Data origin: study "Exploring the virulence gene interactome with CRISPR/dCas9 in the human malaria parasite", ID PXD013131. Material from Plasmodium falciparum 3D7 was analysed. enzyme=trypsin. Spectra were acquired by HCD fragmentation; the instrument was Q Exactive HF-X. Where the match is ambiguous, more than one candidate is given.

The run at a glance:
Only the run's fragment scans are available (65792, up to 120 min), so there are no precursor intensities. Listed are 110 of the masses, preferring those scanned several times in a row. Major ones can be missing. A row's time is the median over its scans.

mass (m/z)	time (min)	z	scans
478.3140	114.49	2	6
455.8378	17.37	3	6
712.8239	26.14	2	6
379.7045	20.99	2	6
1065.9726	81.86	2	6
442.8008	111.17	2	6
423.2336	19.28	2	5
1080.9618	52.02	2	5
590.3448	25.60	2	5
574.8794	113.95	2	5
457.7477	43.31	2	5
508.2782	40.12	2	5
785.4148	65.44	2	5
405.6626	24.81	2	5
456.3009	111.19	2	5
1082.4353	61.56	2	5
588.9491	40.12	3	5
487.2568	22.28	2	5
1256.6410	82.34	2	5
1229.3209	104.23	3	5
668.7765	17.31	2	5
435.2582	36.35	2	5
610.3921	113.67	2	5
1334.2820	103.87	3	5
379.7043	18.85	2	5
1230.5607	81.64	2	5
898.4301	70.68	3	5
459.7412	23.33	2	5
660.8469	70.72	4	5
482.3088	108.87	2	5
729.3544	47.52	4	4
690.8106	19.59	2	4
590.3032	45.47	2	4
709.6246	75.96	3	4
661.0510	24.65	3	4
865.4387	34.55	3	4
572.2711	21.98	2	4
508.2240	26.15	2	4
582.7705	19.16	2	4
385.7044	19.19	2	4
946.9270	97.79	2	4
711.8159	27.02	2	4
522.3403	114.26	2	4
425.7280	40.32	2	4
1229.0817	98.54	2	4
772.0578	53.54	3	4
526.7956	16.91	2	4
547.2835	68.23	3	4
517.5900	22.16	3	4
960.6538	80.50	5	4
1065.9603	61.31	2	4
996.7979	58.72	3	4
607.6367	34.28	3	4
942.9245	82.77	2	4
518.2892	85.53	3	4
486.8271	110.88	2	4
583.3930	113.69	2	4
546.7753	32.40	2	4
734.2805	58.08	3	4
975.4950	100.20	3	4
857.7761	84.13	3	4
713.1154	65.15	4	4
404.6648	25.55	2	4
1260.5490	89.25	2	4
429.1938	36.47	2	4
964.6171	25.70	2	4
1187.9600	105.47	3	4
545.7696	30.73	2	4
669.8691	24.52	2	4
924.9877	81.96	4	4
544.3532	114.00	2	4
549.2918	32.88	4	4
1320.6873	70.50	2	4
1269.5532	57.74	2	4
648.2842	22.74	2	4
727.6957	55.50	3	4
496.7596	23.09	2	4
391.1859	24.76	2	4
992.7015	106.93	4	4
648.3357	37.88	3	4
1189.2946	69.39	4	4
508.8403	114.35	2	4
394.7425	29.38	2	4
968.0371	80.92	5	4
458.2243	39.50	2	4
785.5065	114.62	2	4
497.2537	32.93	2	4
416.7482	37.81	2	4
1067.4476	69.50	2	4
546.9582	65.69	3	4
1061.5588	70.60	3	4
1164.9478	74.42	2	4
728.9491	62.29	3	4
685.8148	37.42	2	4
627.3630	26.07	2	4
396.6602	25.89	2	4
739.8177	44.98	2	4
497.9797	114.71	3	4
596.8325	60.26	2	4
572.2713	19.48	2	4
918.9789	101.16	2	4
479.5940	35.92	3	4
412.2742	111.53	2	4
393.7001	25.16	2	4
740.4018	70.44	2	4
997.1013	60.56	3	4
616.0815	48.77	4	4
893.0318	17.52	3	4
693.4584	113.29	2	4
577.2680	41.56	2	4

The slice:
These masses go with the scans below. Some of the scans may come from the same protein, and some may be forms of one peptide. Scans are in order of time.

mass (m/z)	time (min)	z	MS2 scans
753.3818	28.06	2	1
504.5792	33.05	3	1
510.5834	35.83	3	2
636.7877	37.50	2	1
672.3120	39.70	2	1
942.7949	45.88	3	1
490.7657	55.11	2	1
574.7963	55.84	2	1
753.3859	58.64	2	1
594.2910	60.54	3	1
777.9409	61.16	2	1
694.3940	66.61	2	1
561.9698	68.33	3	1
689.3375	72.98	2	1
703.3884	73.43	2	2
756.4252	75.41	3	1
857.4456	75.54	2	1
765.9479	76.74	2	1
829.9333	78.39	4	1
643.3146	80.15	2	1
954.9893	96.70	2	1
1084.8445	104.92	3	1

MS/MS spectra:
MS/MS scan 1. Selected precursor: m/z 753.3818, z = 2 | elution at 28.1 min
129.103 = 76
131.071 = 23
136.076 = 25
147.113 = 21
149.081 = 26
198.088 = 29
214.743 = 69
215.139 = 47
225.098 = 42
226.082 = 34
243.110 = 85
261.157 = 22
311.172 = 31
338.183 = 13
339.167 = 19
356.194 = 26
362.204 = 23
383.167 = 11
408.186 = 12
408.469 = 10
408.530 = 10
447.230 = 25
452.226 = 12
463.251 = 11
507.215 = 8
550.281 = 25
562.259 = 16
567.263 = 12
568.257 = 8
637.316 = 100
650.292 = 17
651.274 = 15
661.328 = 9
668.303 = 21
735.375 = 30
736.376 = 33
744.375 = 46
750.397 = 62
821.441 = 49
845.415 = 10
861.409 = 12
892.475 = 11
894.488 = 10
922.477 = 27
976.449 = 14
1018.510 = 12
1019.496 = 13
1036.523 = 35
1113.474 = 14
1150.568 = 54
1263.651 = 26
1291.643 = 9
Sequence: QNINNTAISSTTNK
Confidence in the match: 99%
From: Coatomer subunit gamma (PF3D7_1145100, Q8IHR6)
Assignments:
147.113 → y1
261.157 → y2
362.204 → y3
463.251 → y4
550.281 → y5
637.316 → y6
750.397 → y7
821.441 → y8
922.477 → y9
1036.523 → y10
1150.568 → y11
1263.651 → y12
243.110 → b2
356.194 → b3
129.103 → y1-H2O
1018.510 → y10-H2O
1019.496 → y10-NH3
225.098 → b2-H2O
226.082 → b2-NH3
338.183 → b3-H2O
339.167 → b3-NH3
452.226 → b4-H2O
668.303 → b6-NH3
744.375 → precursor-H2O^2

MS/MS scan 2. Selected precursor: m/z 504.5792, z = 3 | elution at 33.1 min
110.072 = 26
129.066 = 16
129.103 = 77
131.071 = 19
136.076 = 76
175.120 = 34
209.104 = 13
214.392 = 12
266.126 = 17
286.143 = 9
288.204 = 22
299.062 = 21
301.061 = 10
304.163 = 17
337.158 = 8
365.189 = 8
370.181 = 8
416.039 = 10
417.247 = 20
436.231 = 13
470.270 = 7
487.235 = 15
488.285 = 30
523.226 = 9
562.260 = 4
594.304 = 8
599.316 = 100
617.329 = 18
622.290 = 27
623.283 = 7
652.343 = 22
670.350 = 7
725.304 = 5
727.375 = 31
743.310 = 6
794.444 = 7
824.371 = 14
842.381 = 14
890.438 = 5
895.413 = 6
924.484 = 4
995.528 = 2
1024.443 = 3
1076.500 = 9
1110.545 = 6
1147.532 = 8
Sequence: VGGHAAEYGAE[Dehydrated]ALER
Confidence in the match: 70%
From: Hemoglobin subunit alpha (HBA, P01966, Bos taurus) (or a close relative), a common contaminant, if the peptide is right
Assignments:
175.120 → y1
304.163 → y2
417.247 → y3
488.285 → y4
599.316 → y5
670.350 → y6
727.375 → y7
890.438 → y8
622.290 → b7
842.381 → b9
1024.443 → b11
470.270 → y4-H2O
652.343 → y6-H2O
824.371 → b9-H2O
895.413 → b10-H2O
129.103 → a2
594.304 → a7
129.066 → int. GA
209.104 → int. HA
266.126 → int. GHA
110.072 → Imm-H
136.076 → Imm-Y

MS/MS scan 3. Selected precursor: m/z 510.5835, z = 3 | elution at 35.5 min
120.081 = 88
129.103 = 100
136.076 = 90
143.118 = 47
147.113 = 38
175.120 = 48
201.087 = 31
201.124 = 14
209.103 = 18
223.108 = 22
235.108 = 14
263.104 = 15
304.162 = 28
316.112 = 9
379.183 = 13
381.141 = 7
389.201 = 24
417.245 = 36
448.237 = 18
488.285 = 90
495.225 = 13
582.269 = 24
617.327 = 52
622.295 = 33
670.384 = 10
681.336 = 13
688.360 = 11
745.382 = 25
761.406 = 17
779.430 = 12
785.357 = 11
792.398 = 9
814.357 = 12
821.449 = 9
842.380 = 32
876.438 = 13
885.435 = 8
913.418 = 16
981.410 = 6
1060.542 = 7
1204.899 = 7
Sequence: VGGHAAEYGAEALER
Confidence in the match: 99%
From: Hemoglobin subunit alpha (HBA, P01966, Bos taurus) (or a close relative), a common contaminant
Assignments:
175.120 → y1
304.162 → y2
417.245 → y3
488.285 → y4
617.327 → y5
688.360 → y6
745.382 → y7
622.295 → b7
785.357 → b8
842.380 → b9
913.418 → b10
129.103 → a2
201.087 → int. AE
209.103 → int. HA
136.076 → Imm-Y

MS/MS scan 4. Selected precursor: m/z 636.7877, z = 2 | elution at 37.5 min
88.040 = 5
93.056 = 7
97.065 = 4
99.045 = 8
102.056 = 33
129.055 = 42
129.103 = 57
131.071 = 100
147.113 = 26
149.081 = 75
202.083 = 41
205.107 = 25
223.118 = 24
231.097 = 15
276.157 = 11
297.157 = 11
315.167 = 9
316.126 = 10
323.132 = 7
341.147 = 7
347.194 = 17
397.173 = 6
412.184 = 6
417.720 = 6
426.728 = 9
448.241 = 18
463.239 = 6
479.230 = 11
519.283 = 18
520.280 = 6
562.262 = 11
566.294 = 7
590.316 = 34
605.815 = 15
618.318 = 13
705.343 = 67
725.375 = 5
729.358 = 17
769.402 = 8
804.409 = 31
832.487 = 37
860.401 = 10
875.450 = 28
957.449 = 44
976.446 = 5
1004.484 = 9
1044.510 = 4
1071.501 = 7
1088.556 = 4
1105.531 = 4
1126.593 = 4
Sequence: NSNPMYNGTFK
Confidence in the match: 99%
From: Palmitoyltransferase (PF3D7_0303400, O97224)
Assignments:
147.113 → y1
566.294 → y5
729.358 → y6
860.401 → y7
957.449 → y8
479.230 → y8^2
1071.501 → y9
202.083 → b2
316.126 → b3
129.103 → y1-H2O

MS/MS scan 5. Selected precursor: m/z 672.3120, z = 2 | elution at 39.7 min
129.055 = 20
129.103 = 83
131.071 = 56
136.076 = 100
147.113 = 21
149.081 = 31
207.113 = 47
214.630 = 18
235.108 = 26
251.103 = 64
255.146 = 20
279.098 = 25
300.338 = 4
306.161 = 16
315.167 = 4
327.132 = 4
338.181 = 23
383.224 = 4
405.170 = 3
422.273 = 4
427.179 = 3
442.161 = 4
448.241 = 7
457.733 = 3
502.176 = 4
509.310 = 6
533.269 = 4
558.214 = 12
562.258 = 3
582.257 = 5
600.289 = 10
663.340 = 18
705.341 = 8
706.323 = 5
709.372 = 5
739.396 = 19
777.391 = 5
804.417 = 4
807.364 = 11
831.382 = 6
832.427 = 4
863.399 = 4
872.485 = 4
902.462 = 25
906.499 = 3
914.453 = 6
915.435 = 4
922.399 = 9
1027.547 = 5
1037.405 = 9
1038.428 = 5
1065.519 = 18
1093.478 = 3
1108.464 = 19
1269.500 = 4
Sequence: DYYYTESFKK
Confidence in the match: 99%
From: Glycogen synthase kinase 3 (PF3D7_0312400, O77344)
Assignments:
147.113 → y1
422.273 → y3
509.310 → y4
739.396 → y6
902.462 → y7
1065.519 → y8
533.269 → y8^2
279.098 → b2
442.161 → b3
129.103 → y1-H2O
251.103 → a2
136.076 → Imm-Y
Apparently also in the isolation window: AYADDTGVEDMR, 2+, precursor 671.78. Ions: b2 235.108, y2 306.161, y6 706.323, y7 807.364, y8 922.399, b10 1037.405, y10 1108.464

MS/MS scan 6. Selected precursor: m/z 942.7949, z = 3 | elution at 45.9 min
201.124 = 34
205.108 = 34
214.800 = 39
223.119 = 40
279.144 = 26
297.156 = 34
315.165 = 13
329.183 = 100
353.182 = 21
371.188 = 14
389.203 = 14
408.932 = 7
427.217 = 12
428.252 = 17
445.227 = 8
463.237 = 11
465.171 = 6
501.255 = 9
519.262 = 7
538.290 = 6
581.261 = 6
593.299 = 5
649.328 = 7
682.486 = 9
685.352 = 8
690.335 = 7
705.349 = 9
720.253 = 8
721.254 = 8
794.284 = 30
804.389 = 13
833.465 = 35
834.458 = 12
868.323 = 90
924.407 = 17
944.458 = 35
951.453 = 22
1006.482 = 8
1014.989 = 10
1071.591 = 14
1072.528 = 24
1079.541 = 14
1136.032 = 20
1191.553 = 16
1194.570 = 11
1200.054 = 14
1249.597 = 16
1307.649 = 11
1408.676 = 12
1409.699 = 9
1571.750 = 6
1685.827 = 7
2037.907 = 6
Sequence: SIQVQNQQNTNYTLDKFNNTQEAK
Confidence in the match: 99%
From: Vesicle transport v-SNARE protein VTI1, putative (PF3D7_1236000, Q8I563)
Assignments:
690.335 → y6
804.389 → y7
951.453 → y8
1079.541 → y9
1194.570 → y10
1307.649 → y11
1571.750 → y13
1685.827 → y14
1014.989 → y17^2
1136.032 → y19^2
1200.054 → y20^2
1249.597 → y21^2
201.124 → b2
329.183 → b3
428.252 → b4
1006.482 → y17-NH3^2
1191.553 → y20-NH3^2
538.290 → b5-H2O

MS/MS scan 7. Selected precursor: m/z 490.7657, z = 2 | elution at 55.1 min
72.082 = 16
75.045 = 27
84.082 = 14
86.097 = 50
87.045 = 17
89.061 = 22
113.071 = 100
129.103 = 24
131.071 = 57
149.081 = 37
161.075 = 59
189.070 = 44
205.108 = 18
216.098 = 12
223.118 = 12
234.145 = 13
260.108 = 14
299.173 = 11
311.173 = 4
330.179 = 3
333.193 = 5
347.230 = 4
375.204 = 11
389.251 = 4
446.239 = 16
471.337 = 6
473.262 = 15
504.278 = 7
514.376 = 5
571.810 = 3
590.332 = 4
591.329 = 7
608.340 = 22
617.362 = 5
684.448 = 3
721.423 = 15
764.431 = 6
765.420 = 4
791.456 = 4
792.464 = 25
Sequence: GMAINFISK
Confidence in the match: 99%
From: RNA helicase (PF3D7_1459000, Q8IKP1)
Assignments:
234.145 → y2
347.230 → y3
608.340 → y5
721.423 → y6
792.464 → y7
189.070 → b2
260.108 → b3
129.103 → y1-H2O
590.332 → y5-H2O
161.075 → a2
299.173 → int. AIN
375.204 → int. INF
446.239 → int. AINF
84.082 → Imm-K-NH3
86.097 → Imm-L/I

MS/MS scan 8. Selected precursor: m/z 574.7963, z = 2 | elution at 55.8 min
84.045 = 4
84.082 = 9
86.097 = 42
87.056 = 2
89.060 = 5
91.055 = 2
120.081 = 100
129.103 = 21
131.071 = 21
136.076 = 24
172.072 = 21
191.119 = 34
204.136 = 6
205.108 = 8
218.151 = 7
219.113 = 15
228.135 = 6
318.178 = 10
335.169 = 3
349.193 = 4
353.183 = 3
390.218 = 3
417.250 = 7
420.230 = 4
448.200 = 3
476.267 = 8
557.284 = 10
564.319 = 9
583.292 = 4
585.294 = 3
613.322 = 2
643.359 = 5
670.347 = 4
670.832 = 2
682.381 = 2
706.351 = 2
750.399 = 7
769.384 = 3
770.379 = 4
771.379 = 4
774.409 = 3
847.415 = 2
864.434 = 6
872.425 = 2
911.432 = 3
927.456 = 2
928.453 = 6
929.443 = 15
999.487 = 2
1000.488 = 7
Sequence: GNINWFVNGK
Confidence in the match: 99%
From: acetate--CoA ligase (PF3D7_0627800, C6KTB4)
Assignments:
204.136 → y2
318.178 → y3
417.250 → y4
564.319 → y5
750.399 → y6
864.434 → y7
172.072 → b2
129.103 → y1-H2O
847.415 → y7-NH3
927.456 → b8-H2O
928.453 → b8-NH3
228.135 → int. NI
448.200 → int. NWF
84.082 → Imm-K-NH3
86.097 → Imm-L/I
87.056 → Imm-N
120.081 → Imm-F

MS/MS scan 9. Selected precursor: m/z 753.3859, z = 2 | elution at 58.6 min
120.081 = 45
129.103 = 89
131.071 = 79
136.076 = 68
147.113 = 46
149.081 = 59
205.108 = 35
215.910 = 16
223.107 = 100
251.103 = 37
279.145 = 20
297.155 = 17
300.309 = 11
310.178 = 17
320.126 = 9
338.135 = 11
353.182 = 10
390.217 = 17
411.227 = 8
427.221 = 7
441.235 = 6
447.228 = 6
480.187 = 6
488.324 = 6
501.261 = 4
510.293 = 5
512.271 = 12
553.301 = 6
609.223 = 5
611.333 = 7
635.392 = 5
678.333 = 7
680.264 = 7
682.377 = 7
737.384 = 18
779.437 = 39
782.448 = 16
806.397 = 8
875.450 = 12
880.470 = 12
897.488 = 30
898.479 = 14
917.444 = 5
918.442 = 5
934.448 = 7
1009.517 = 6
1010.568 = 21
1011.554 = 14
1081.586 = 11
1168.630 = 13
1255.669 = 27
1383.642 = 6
Sequence: SYSSAIDFFNVKK
Confidence in the match: 99%
From: Uncharacterized protein (PF3D7_1135400, Q8II11)
Assignments:
147.113 → y1
488.324 → y4
635.392 → y5
782.448 → y6
897.488 → y7
1010.568 → y8
1081.586 → y9
1168.630 → y10
1255.669 → y11
251.103 → b2
338.135 → b3
129.103 → y1-H2O
880.470 → y7-NH3
320.126 → b3-H2O
223.107 → a2
447.228 → int. AIDF
120.081 → Imm-F
136.076 → Imm-Y

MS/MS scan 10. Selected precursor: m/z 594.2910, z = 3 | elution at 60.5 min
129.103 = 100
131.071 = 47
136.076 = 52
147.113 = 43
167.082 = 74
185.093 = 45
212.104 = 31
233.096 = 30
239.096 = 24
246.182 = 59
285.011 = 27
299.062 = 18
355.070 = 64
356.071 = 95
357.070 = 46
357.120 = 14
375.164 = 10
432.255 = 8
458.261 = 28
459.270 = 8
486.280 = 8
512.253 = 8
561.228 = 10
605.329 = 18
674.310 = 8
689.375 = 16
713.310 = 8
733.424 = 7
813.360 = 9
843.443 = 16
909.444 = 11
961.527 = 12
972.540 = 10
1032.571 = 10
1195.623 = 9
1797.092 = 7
Sequence: EMNPNYADIKFPDVK
Confidence in the match: 99%
From: Glycogen synthase kinase 3 (PF3D7_0312400, O77344)
Assignments:
147.113 → y1
246.182 → y2
458.261 → y4
605.329 → y5
733.424 → y6
961.527 → y8
1032.571 → y9
129.103 → y1-H2O
357.120 → b3-H2O
233.096 → a2
375.164 → int. PNY
561.228 → int. PNYAD
674.310 → int. PNYADI
136.076 → Imm-Y

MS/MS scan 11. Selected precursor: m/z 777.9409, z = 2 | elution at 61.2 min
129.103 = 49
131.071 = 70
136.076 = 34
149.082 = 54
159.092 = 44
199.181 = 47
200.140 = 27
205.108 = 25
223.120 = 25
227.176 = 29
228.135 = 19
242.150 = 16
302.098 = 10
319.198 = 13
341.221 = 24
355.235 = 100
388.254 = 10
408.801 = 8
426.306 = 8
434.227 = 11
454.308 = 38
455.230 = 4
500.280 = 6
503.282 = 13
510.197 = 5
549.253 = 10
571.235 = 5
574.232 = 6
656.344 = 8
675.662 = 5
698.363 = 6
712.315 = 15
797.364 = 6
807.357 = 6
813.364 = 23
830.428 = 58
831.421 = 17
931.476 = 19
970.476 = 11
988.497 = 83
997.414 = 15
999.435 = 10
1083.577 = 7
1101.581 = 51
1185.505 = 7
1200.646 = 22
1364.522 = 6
Sequence: IIQVLGTPTEDQLK
Confidence in the match: 99%
From: Glycogen synthase kinase 3 (PF3D7_0312400, O77344)
Assignments:
388.254 → y3
503.282 → y4
830.428 → y7
931.476 → y8
988.497 → y9
1101.581 → y10
1200.646 → y11
227.176 → b2
355.235 → b3
454.308 → b4
129.103 → y1-H2O
1083.577 → y10-H2O
656.344 → y12-NH3^2
199.181 → a2
426.306 → a4
200.140 → int. QV-CO
228.135 → int. QV
242.150 → int. IQ
341.221 → int. IQV
571.235 → int. PTEDQ

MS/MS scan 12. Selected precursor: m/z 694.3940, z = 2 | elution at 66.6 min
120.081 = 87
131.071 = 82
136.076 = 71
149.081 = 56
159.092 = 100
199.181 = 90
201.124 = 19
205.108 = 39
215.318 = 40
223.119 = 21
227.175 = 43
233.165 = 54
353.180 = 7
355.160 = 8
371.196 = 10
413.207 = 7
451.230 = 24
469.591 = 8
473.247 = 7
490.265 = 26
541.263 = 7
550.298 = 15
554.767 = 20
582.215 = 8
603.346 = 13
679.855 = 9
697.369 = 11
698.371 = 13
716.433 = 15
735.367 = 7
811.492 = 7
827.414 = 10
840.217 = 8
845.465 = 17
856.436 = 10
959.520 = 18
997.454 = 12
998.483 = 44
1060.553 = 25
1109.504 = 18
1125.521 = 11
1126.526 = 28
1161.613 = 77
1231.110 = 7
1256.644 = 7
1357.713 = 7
Sequence: IITTNELISLDR
Confidence in the match: 99%
From: VPS13 domain-containing protein, putative (PF3D7_1346400, C0H5H6)
Assignments:
490.265 → y4
603.346 → y5
716.433 → y6
845.465 → y7
959.520 → y8
1060.553 → y9
1161.613 → y10
227.175 → b2
199.181 → a2

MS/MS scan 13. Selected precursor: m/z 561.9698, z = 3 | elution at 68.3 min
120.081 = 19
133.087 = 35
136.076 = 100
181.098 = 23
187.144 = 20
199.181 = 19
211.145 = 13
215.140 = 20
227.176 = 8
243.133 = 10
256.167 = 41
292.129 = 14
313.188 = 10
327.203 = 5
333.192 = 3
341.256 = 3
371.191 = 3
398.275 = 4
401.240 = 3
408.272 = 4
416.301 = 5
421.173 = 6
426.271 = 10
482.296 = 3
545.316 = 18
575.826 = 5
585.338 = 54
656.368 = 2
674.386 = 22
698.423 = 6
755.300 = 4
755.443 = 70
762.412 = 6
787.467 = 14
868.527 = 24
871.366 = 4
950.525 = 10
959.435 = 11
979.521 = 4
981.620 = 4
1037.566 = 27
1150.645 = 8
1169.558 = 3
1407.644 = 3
Sequence: YQEIISYIEEIKR
Confidence in the match: 99%
From: Filament assembling protein, putative (PF3D7_0803200, Q8IAN2)
Assignments:
416.301 → y3
674.386 → y5
787.467 → y6
950.525 → y7
1037.566 → y8
1150.645 → y9
575.826 → y9^2
292.129 → b2
421.173 → b3
656.368 → y5-H2O
371.191 → int. QEI
136.076 → Imm-Y
Apparently also in the isolation window: AALIGIPEALR, 2+, precursor 562.35. Ions: b3 256.167, b5 426.271, y5 585.338, y6 698.423, y7 755.443, y8 868.527

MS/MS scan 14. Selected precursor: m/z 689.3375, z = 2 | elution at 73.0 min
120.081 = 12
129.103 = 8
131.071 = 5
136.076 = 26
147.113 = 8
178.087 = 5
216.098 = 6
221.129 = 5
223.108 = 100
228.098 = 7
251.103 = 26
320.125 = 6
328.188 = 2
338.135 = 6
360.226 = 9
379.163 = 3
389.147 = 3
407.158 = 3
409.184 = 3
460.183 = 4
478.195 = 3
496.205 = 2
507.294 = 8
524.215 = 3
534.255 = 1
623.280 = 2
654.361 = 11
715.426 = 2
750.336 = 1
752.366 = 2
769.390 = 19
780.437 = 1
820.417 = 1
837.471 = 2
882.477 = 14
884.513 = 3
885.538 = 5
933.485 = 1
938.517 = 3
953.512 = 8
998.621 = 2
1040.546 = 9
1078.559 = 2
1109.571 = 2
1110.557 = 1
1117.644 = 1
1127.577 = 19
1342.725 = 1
Compared with scan 9, the neutral mass is about 128.10 Da lighter. The peaks in common include that scan's b2, b3 and y1. Shifted by that mass: scan 9's y4 to 360.226 (y3 here), y5 to 507.294 (y4 here), y6 to 654.361 (y5 here), y7 to 769.390 (y6 here), y8 to 882.477 (y7 here).
Sequence: SYSSAIDFFNVK
Confidence in the match: 99%
From: Uncharacterized protein (PF3D7_1135400, Q8II11)
Assignments:
147.113 → y1
360.226 → y3
507.294 → y4
654.361 → y5
769.390 → y6
882.477 → y7
953.512 → y8
1040.546 → y9
1127.577 → y10
251.103 → b2
338.135 → b3
496.205 → b5
129.103 → y1-H2O
752.366 → y6-NH3
1109.571 → y10-H2O
1110.557 → y10-NH3
320.125 → b3-H2O
407.158 → b4-H2O
478.195 → b5-H2O
223.108 → a2
524.215 → int. DFFN
120.081 → Imm-F
136.076 → Imm-Y

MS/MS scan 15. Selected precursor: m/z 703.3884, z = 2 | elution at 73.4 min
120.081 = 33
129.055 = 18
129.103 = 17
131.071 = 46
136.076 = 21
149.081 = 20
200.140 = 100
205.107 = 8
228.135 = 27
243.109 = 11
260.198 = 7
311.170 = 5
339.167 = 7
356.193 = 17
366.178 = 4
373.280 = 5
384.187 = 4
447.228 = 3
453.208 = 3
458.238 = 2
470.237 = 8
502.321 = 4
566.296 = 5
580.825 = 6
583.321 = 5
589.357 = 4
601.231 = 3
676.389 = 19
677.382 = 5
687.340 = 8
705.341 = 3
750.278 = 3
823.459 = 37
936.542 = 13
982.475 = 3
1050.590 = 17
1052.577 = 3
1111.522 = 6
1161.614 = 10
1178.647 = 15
Sequence: NIQNIFSSEILK
Confidence in the match: 99%
From: Filament assembling protein, putative (PF3D7_0803200, Q8IAN2)
Assignments:
260.198 → y2
373.280 → y3
502.321 → y4
589.357 → y5
676.389 → y6
823.459 → y7
936.542 → y8
1050.590 → y9
1178.647 → y10
228.135 → b2
356.193 → b3
470.237 → b4
583.321 → b5
129.103 → y1-H2O
1161.614 → y10-NH3
580.825 → y10-H2O^2
339.167 → b3-NH3
453.208 → b4-NH3
566.296 → b5-NH3
200.140 → a2
243.109 → int. QN
120.081 → Imm-F

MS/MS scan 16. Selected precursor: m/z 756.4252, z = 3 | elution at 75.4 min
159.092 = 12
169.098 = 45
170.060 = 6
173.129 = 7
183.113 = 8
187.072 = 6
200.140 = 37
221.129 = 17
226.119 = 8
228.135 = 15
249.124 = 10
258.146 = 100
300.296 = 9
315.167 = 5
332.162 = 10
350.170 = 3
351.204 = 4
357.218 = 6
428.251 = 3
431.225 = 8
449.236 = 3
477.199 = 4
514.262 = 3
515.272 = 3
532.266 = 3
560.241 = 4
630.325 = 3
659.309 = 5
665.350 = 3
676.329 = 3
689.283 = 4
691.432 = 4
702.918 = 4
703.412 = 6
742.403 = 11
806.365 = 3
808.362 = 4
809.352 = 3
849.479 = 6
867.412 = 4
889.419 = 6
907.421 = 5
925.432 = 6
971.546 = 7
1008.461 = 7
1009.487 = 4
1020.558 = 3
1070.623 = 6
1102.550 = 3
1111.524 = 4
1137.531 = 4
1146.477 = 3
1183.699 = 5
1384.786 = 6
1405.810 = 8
Sequence: NIGEGVLSLSNIVTKPIEGAQK
Confidence in the match: 90%
From: VPS13 domain-containing protein, putative (PF3D7_1346400, C0H5H6)
Assignments:
532.266 → y5
742.403 → y7
971.546 → y9
1070.623 → y10
1183.699 → y11
1384.786 → y13
849.479 → y16^2
1020.558 → y20^2
228.135 → b2
258.146 → y2-NH3
514.262 → y5-H2O
665.350 → b7-H2O
200.140 → a2
187.072 → int. GE
428.251 → int. LSNI

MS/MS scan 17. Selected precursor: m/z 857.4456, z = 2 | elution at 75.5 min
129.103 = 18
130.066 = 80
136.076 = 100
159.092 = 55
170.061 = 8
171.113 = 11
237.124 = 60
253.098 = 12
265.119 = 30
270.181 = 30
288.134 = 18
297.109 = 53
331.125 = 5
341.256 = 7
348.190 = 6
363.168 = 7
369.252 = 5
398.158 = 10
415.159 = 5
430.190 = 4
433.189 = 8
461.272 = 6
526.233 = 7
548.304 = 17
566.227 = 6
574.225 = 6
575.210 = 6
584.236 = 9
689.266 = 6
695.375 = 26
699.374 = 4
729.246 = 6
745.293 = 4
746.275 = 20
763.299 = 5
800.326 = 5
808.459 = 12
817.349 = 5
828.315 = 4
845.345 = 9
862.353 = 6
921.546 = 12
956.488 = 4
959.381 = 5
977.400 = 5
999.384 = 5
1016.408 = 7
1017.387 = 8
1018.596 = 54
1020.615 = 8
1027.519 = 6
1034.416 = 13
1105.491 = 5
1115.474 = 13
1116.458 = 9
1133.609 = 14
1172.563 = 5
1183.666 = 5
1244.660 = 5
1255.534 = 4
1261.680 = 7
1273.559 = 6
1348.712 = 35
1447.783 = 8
Sequence: SNSNQYVLIFSLSNK
Confidence in the match: 99%
From: FACT complex subunit SSRP1 (PF3D7_1441400, Q8IL56)
Assignments:
348.190 → y3
461.272 → y4
548.304 → y5
695.375 → y6
808.459 → y7
921.546 → y8
1020.615 → y9
1183.666 → y10
129.103 → y1-H2O
1348.712 → b12-H2O
136.076 → Imm-Y

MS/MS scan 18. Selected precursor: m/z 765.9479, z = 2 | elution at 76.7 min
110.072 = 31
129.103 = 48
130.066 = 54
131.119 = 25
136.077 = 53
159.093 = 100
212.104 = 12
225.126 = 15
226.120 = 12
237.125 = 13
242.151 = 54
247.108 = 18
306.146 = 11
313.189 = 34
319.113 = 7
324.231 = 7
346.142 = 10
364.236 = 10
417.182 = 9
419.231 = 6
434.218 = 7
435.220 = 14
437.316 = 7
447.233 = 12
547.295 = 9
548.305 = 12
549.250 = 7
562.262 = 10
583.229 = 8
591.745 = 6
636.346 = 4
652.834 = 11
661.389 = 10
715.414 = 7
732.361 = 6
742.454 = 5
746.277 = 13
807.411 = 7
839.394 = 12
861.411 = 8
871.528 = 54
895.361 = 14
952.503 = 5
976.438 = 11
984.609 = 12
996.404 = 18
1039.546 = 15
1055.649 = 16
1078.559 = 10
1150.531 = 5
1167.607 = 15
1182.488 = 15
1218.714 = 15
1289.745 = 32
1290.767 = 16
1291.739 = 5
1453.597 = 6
Sequence: IQAYALPIILSSNK
Confidence in the match: 99%
From: RNA helicase (PF3D7_1459000, Q8IKP1)
Assignments:
435.220 → y4
548.305 → y5
661.389 → y6
871.528 → y8
984.609 → y9
1055.649 → y10
1218.714 → y11
1289.745 → y12
242.151 → b2
313.189 → b3
547.295 → b5
129.103 → y1-H2O
225.126 → b2-NH3
306.146 → int. AYA
324.231 → int. LPI
419.231 → int. AYAL
437.316 → int. LPII
136.077 → Imm-Y

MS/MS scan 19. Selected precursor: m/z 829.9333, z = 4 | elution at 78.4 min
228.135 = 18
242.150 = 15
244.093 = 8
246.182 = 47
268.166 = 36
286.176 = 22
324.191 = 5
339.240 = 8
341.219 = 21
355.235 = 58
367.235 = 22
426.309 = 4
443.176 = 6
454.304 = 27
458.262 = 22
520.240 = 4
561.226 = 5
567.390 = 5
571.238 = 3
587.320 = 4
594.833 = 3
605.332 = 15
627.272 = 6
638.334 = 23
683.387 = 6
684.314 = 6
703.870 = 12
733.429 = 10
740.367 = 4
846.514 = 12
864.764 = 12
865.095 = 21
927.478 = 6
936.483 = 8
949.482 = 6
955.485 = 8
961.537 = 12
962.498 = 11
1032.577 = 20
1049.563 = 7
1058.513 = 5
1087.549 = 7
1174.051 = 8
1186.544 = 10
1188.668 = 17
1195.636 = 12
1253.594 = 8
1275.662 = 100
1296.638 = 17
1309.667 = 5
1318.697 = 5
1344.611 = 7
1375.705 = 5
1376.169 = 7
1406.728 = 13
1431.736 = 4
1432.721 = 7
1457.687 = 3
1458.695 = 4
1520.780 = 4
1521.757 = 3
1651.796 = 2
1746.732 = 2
Against scan 10, the neutral mass is about 1535.85 Da heavier. The peaks in common include scan 10's y2, y4, y5, y6, y8 and y9.
Sequence: IIQVLGTPTEDQLKEMNPNYADIKFPDVK
Confidence in the match: 99%
From: Glycogen synthase kinase 3 (PF3D7_0312400, O77344)
Assignments:
246.182 → y2
458.262 → y4
605.332 → y5
733.429 → y6
846.514 → y7
961.537 → y8
1032.577 → y9
1195.636 → y10
1309.667 → y11
1406.728 → y12
703.870 → y12^2
1520.780 → y13
1296.638 → y22^2
864.764 → y22^3
355.235 → b3
454.304 → b4
567.390 → b5
587.320 → y5-H2O
426.309 → a4
341.219 → int. IQV
443.176 → int. PTED
571.238 → int. PTEDQ
865.095 → y22^3+i

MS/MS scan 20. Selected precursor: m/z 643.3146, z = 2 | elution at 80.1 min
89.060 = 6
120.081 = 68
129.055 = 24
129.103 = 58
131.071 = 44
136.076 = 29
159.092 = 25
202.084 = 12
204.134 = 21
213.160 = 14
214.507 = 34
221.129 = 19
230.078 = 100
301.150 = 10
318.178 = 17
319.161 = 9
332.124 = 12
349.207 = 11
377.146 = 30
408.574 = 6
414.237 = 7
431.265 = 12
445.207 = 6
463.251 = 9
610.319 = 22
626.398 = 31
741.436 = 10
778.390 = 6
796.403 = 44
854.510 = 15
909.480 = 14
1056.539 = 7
Sequence: DNFLWFNTTK
Confidence in the match: 99%
From: Dihydroorotate dehydrogenase (quinone), mitochondrial (PFF0160c, Q08210)
Assignments:
349.207 → y3
463.251 → y4
610.319 → y5
796.403 → y6
909.480 → y7
1056.539 → y8
230.078 → b2
377.146 → b3
129.103 → y1-H2O
778.390 → y6-H2O
202.084 → a2
120.081 → Imm-F
159.092 → Imm-W

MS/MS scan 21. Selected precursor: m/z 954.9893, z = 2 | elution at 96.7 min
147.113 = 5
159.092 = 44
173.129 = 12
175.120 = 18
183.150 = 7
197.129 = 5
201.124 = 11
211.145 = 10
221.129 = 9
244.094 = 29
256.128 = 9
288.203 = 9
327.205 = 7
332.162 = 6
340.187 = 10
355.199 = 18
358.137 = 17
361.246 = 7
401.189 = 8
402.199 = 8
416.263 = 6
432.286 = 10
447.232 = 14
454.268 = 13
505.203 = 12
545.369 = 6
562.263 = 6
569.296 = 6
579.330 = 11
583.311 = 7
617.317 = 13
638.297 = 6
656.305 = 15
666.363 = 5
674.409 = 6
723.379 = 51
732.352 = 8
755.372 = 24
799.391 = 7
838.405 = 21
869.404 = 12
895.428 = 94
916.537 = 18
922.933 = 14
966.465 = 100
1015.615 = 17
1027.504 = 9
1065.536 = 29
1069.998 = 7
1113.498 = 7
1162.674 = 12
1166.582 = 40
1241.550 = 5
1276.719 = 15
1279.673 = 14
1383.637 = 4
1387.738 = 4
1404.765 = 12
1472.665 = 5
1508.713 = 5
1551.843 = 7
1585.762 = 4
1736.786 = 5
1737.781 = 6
Sequence: NENFQNFVLEEIATIK
Confidence in the match: 99%
From: Filament assembling protein, putative (PF3D7_0803200, Q8IAN2)
Assignments:
147.113 → y1
361.246 → y3
432.286 → y4
545.369 → y5
674.409 → y6
916.537 → y8
1015.615 → y9
1162.674 → y10
1276.719 → y11
1404.765 → y12
1551.843 → y13
244.094 → b2
358.137 → b3
505.203 → b4
1387.738 → y12-NH3

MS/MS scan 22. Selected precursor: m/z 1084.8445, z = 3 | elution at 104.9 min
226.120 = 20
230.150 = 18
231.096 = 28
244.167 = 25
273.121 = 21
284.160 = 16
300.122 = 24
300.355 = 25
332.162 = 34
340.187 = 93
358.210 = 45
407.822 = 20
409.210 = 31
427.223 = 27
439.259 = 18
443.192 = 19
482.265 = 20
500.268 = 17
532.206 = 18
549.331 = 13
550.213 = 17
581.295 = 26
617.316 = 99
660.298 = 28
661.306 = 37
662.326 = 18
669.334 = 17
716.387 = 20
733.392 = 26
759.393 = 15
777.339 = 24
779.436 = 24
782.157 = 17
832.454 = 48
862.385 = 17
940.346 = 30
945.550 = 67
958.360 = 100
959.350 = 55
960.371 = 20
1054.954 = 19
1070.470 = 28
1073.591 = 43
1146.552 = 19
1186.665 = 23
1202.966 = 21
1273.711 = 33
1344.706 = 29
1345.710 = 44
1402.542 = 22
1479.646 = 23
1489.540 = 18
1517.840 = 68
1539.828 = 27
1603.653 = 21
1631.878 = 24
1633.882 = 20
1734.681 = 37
Sequence: ENEHDEGFPDSYSINPFSIQIVDFINPK picked at isotope +1
Confidence in the match: 90%
From: Coatomer subunit gamma (PF3D7_1145100, Q8IHR6)
Assignments:
244.167 → y2
358.210 → y3
733.392 → y6
832.454 → y7
945.550 → y8
1073.591 → y9
1186.665 → y10
1273.711 → y11
1517.840 → y13
1631.878 → y14
958.360 → b8
1734.681 → b15
940.346 → b8-H2O
1402.542 → b12-H2O
1489.540 → b13-H2O
300.122 → int. PDS
332.162 → int. PFS
550.213 → int. PDSYS

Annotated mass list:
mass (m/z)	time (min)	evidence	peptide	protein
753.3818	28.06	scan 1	QNINNTAISSTTNK	Coatomer subunit gamma (Q8IHR6)
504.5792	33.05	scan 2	VGGHAAEYGAE[Dehydrated]ALER (uncertain)	HBA of Bos taurus (or a close relative), a contaminant, if the peptide is right
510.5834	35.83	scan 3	VGGHAAEYGAEALER	HBA of Bos taurus (or a close relative), a contaminant
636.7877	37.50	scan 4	NSNPMYNGTFK	Palmitoyltransferase (O97224)
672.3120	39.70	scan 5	DYYYTESFKK	Glycogen synthase kinase 3 (O77344)
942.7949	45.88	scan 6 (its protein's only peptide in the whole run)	SIQVQNQQNTNYTLDKFNNTQEAK	Vesicle transport v-SNARE protein VTI1, putative (Q8I563) (rests on one peptide)
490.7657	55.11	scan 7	GMAINFISK	RNA helicase (Q8IKP1)
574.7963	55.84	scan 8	GNINWFVNGK	acetate--CoA ligase (C6KTB4)
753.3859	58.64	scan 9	SYSSAIDFFNVKK	Uncharacterized protein (Q8II11)
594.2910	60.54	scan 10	EMNPNYADIKFPDVK	Glycogen synthase kinase 3 (O77344)
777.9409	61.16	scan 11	IIQVLGTPTEDQLK	Glycogen synthase kinase 3 (O77344)
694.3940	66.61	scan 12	IITTNELISLDR	VPS13 domain-containing protein, putative (C0H5H6)
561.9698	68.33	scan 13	YQEIISYIEEIKR	Filament assembling protein, putative (Q8IAN2)
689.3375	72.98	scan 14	SYSSAIDFFNVK	Uncharacterized protein (Q8II11)
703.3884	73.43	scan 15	NIQNIFSSEILK	Filament assembling protein, putative (Q8IAN2)
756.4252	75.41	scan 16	NIGEGVLSLSNIVTKPIEGAQK	VPS13 domain-containing protein, putative (C0H5H6)
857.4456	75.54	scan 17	SNSNQYVLIFSLSNK	FACT complex subunit SSRP1 (Q8IL56)
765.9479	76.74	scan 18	IQAYALPIILSSNK	RNA helicase (Q8IKP1)
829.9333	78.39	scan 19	IIQVLGTPTEDQLKEMNPNYADIKFPDVK	Glycogen synthase kinase 3 (O77344)
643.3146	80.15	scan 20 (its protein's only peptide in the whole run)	DNFLWFNTTK	PFF0160c (rests on one peptide)
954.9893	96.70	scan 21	NENFQNFVLEEIATIK	Filament assembling protein, putative (Q8IAN2)
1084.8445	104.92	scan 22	ENEHDEGFPDSYSINPFSIQIVDFINPK picked at isotope +1	Coatomer subunit gamma (Q8IHR6)

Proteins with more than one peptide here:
- Scans 1 and 22: 2 peptides of Coatomer subunit gamma (PF3D7_1145100, Q8IHR6). These scans cover residues 301-314 and 930-957 of its 1068 residues.
- Scans 5, 10, 11 and 19: 4 peptides of Glycogen synthase kinase 3 (PF3D7_0312400, O77344). These scans cover residues 125-134 and 282-310 of its 440 residues.
- Scans 7 and 18: 2 peptides of RNA helicase (PF3D7_1459000, Q8IKP1). These scans cover residues 351-364 and 697-705 of its 741 residues.
- Scans 9 and 14: 2 peptides of Uncharacterized protein (PF3D7_1135400, Q8II11). These scans cover residues 135-147 of its 245 residues.
- Scans 12 and 16: 2 peptides of VPS13 domain-containing protein, putative (PF3D7_1346400, C0H5H6). These scans cover residues 3743-3754 and 5754-5775 of its 5988 residues.
- Scans 13, 15 and 21: 3 peptides of Filament assembling protein, putative (PF3D7_0803200, Q8IAN2). These scans cover residues 543-554, 657-669 and 675-690 of its 728 residues.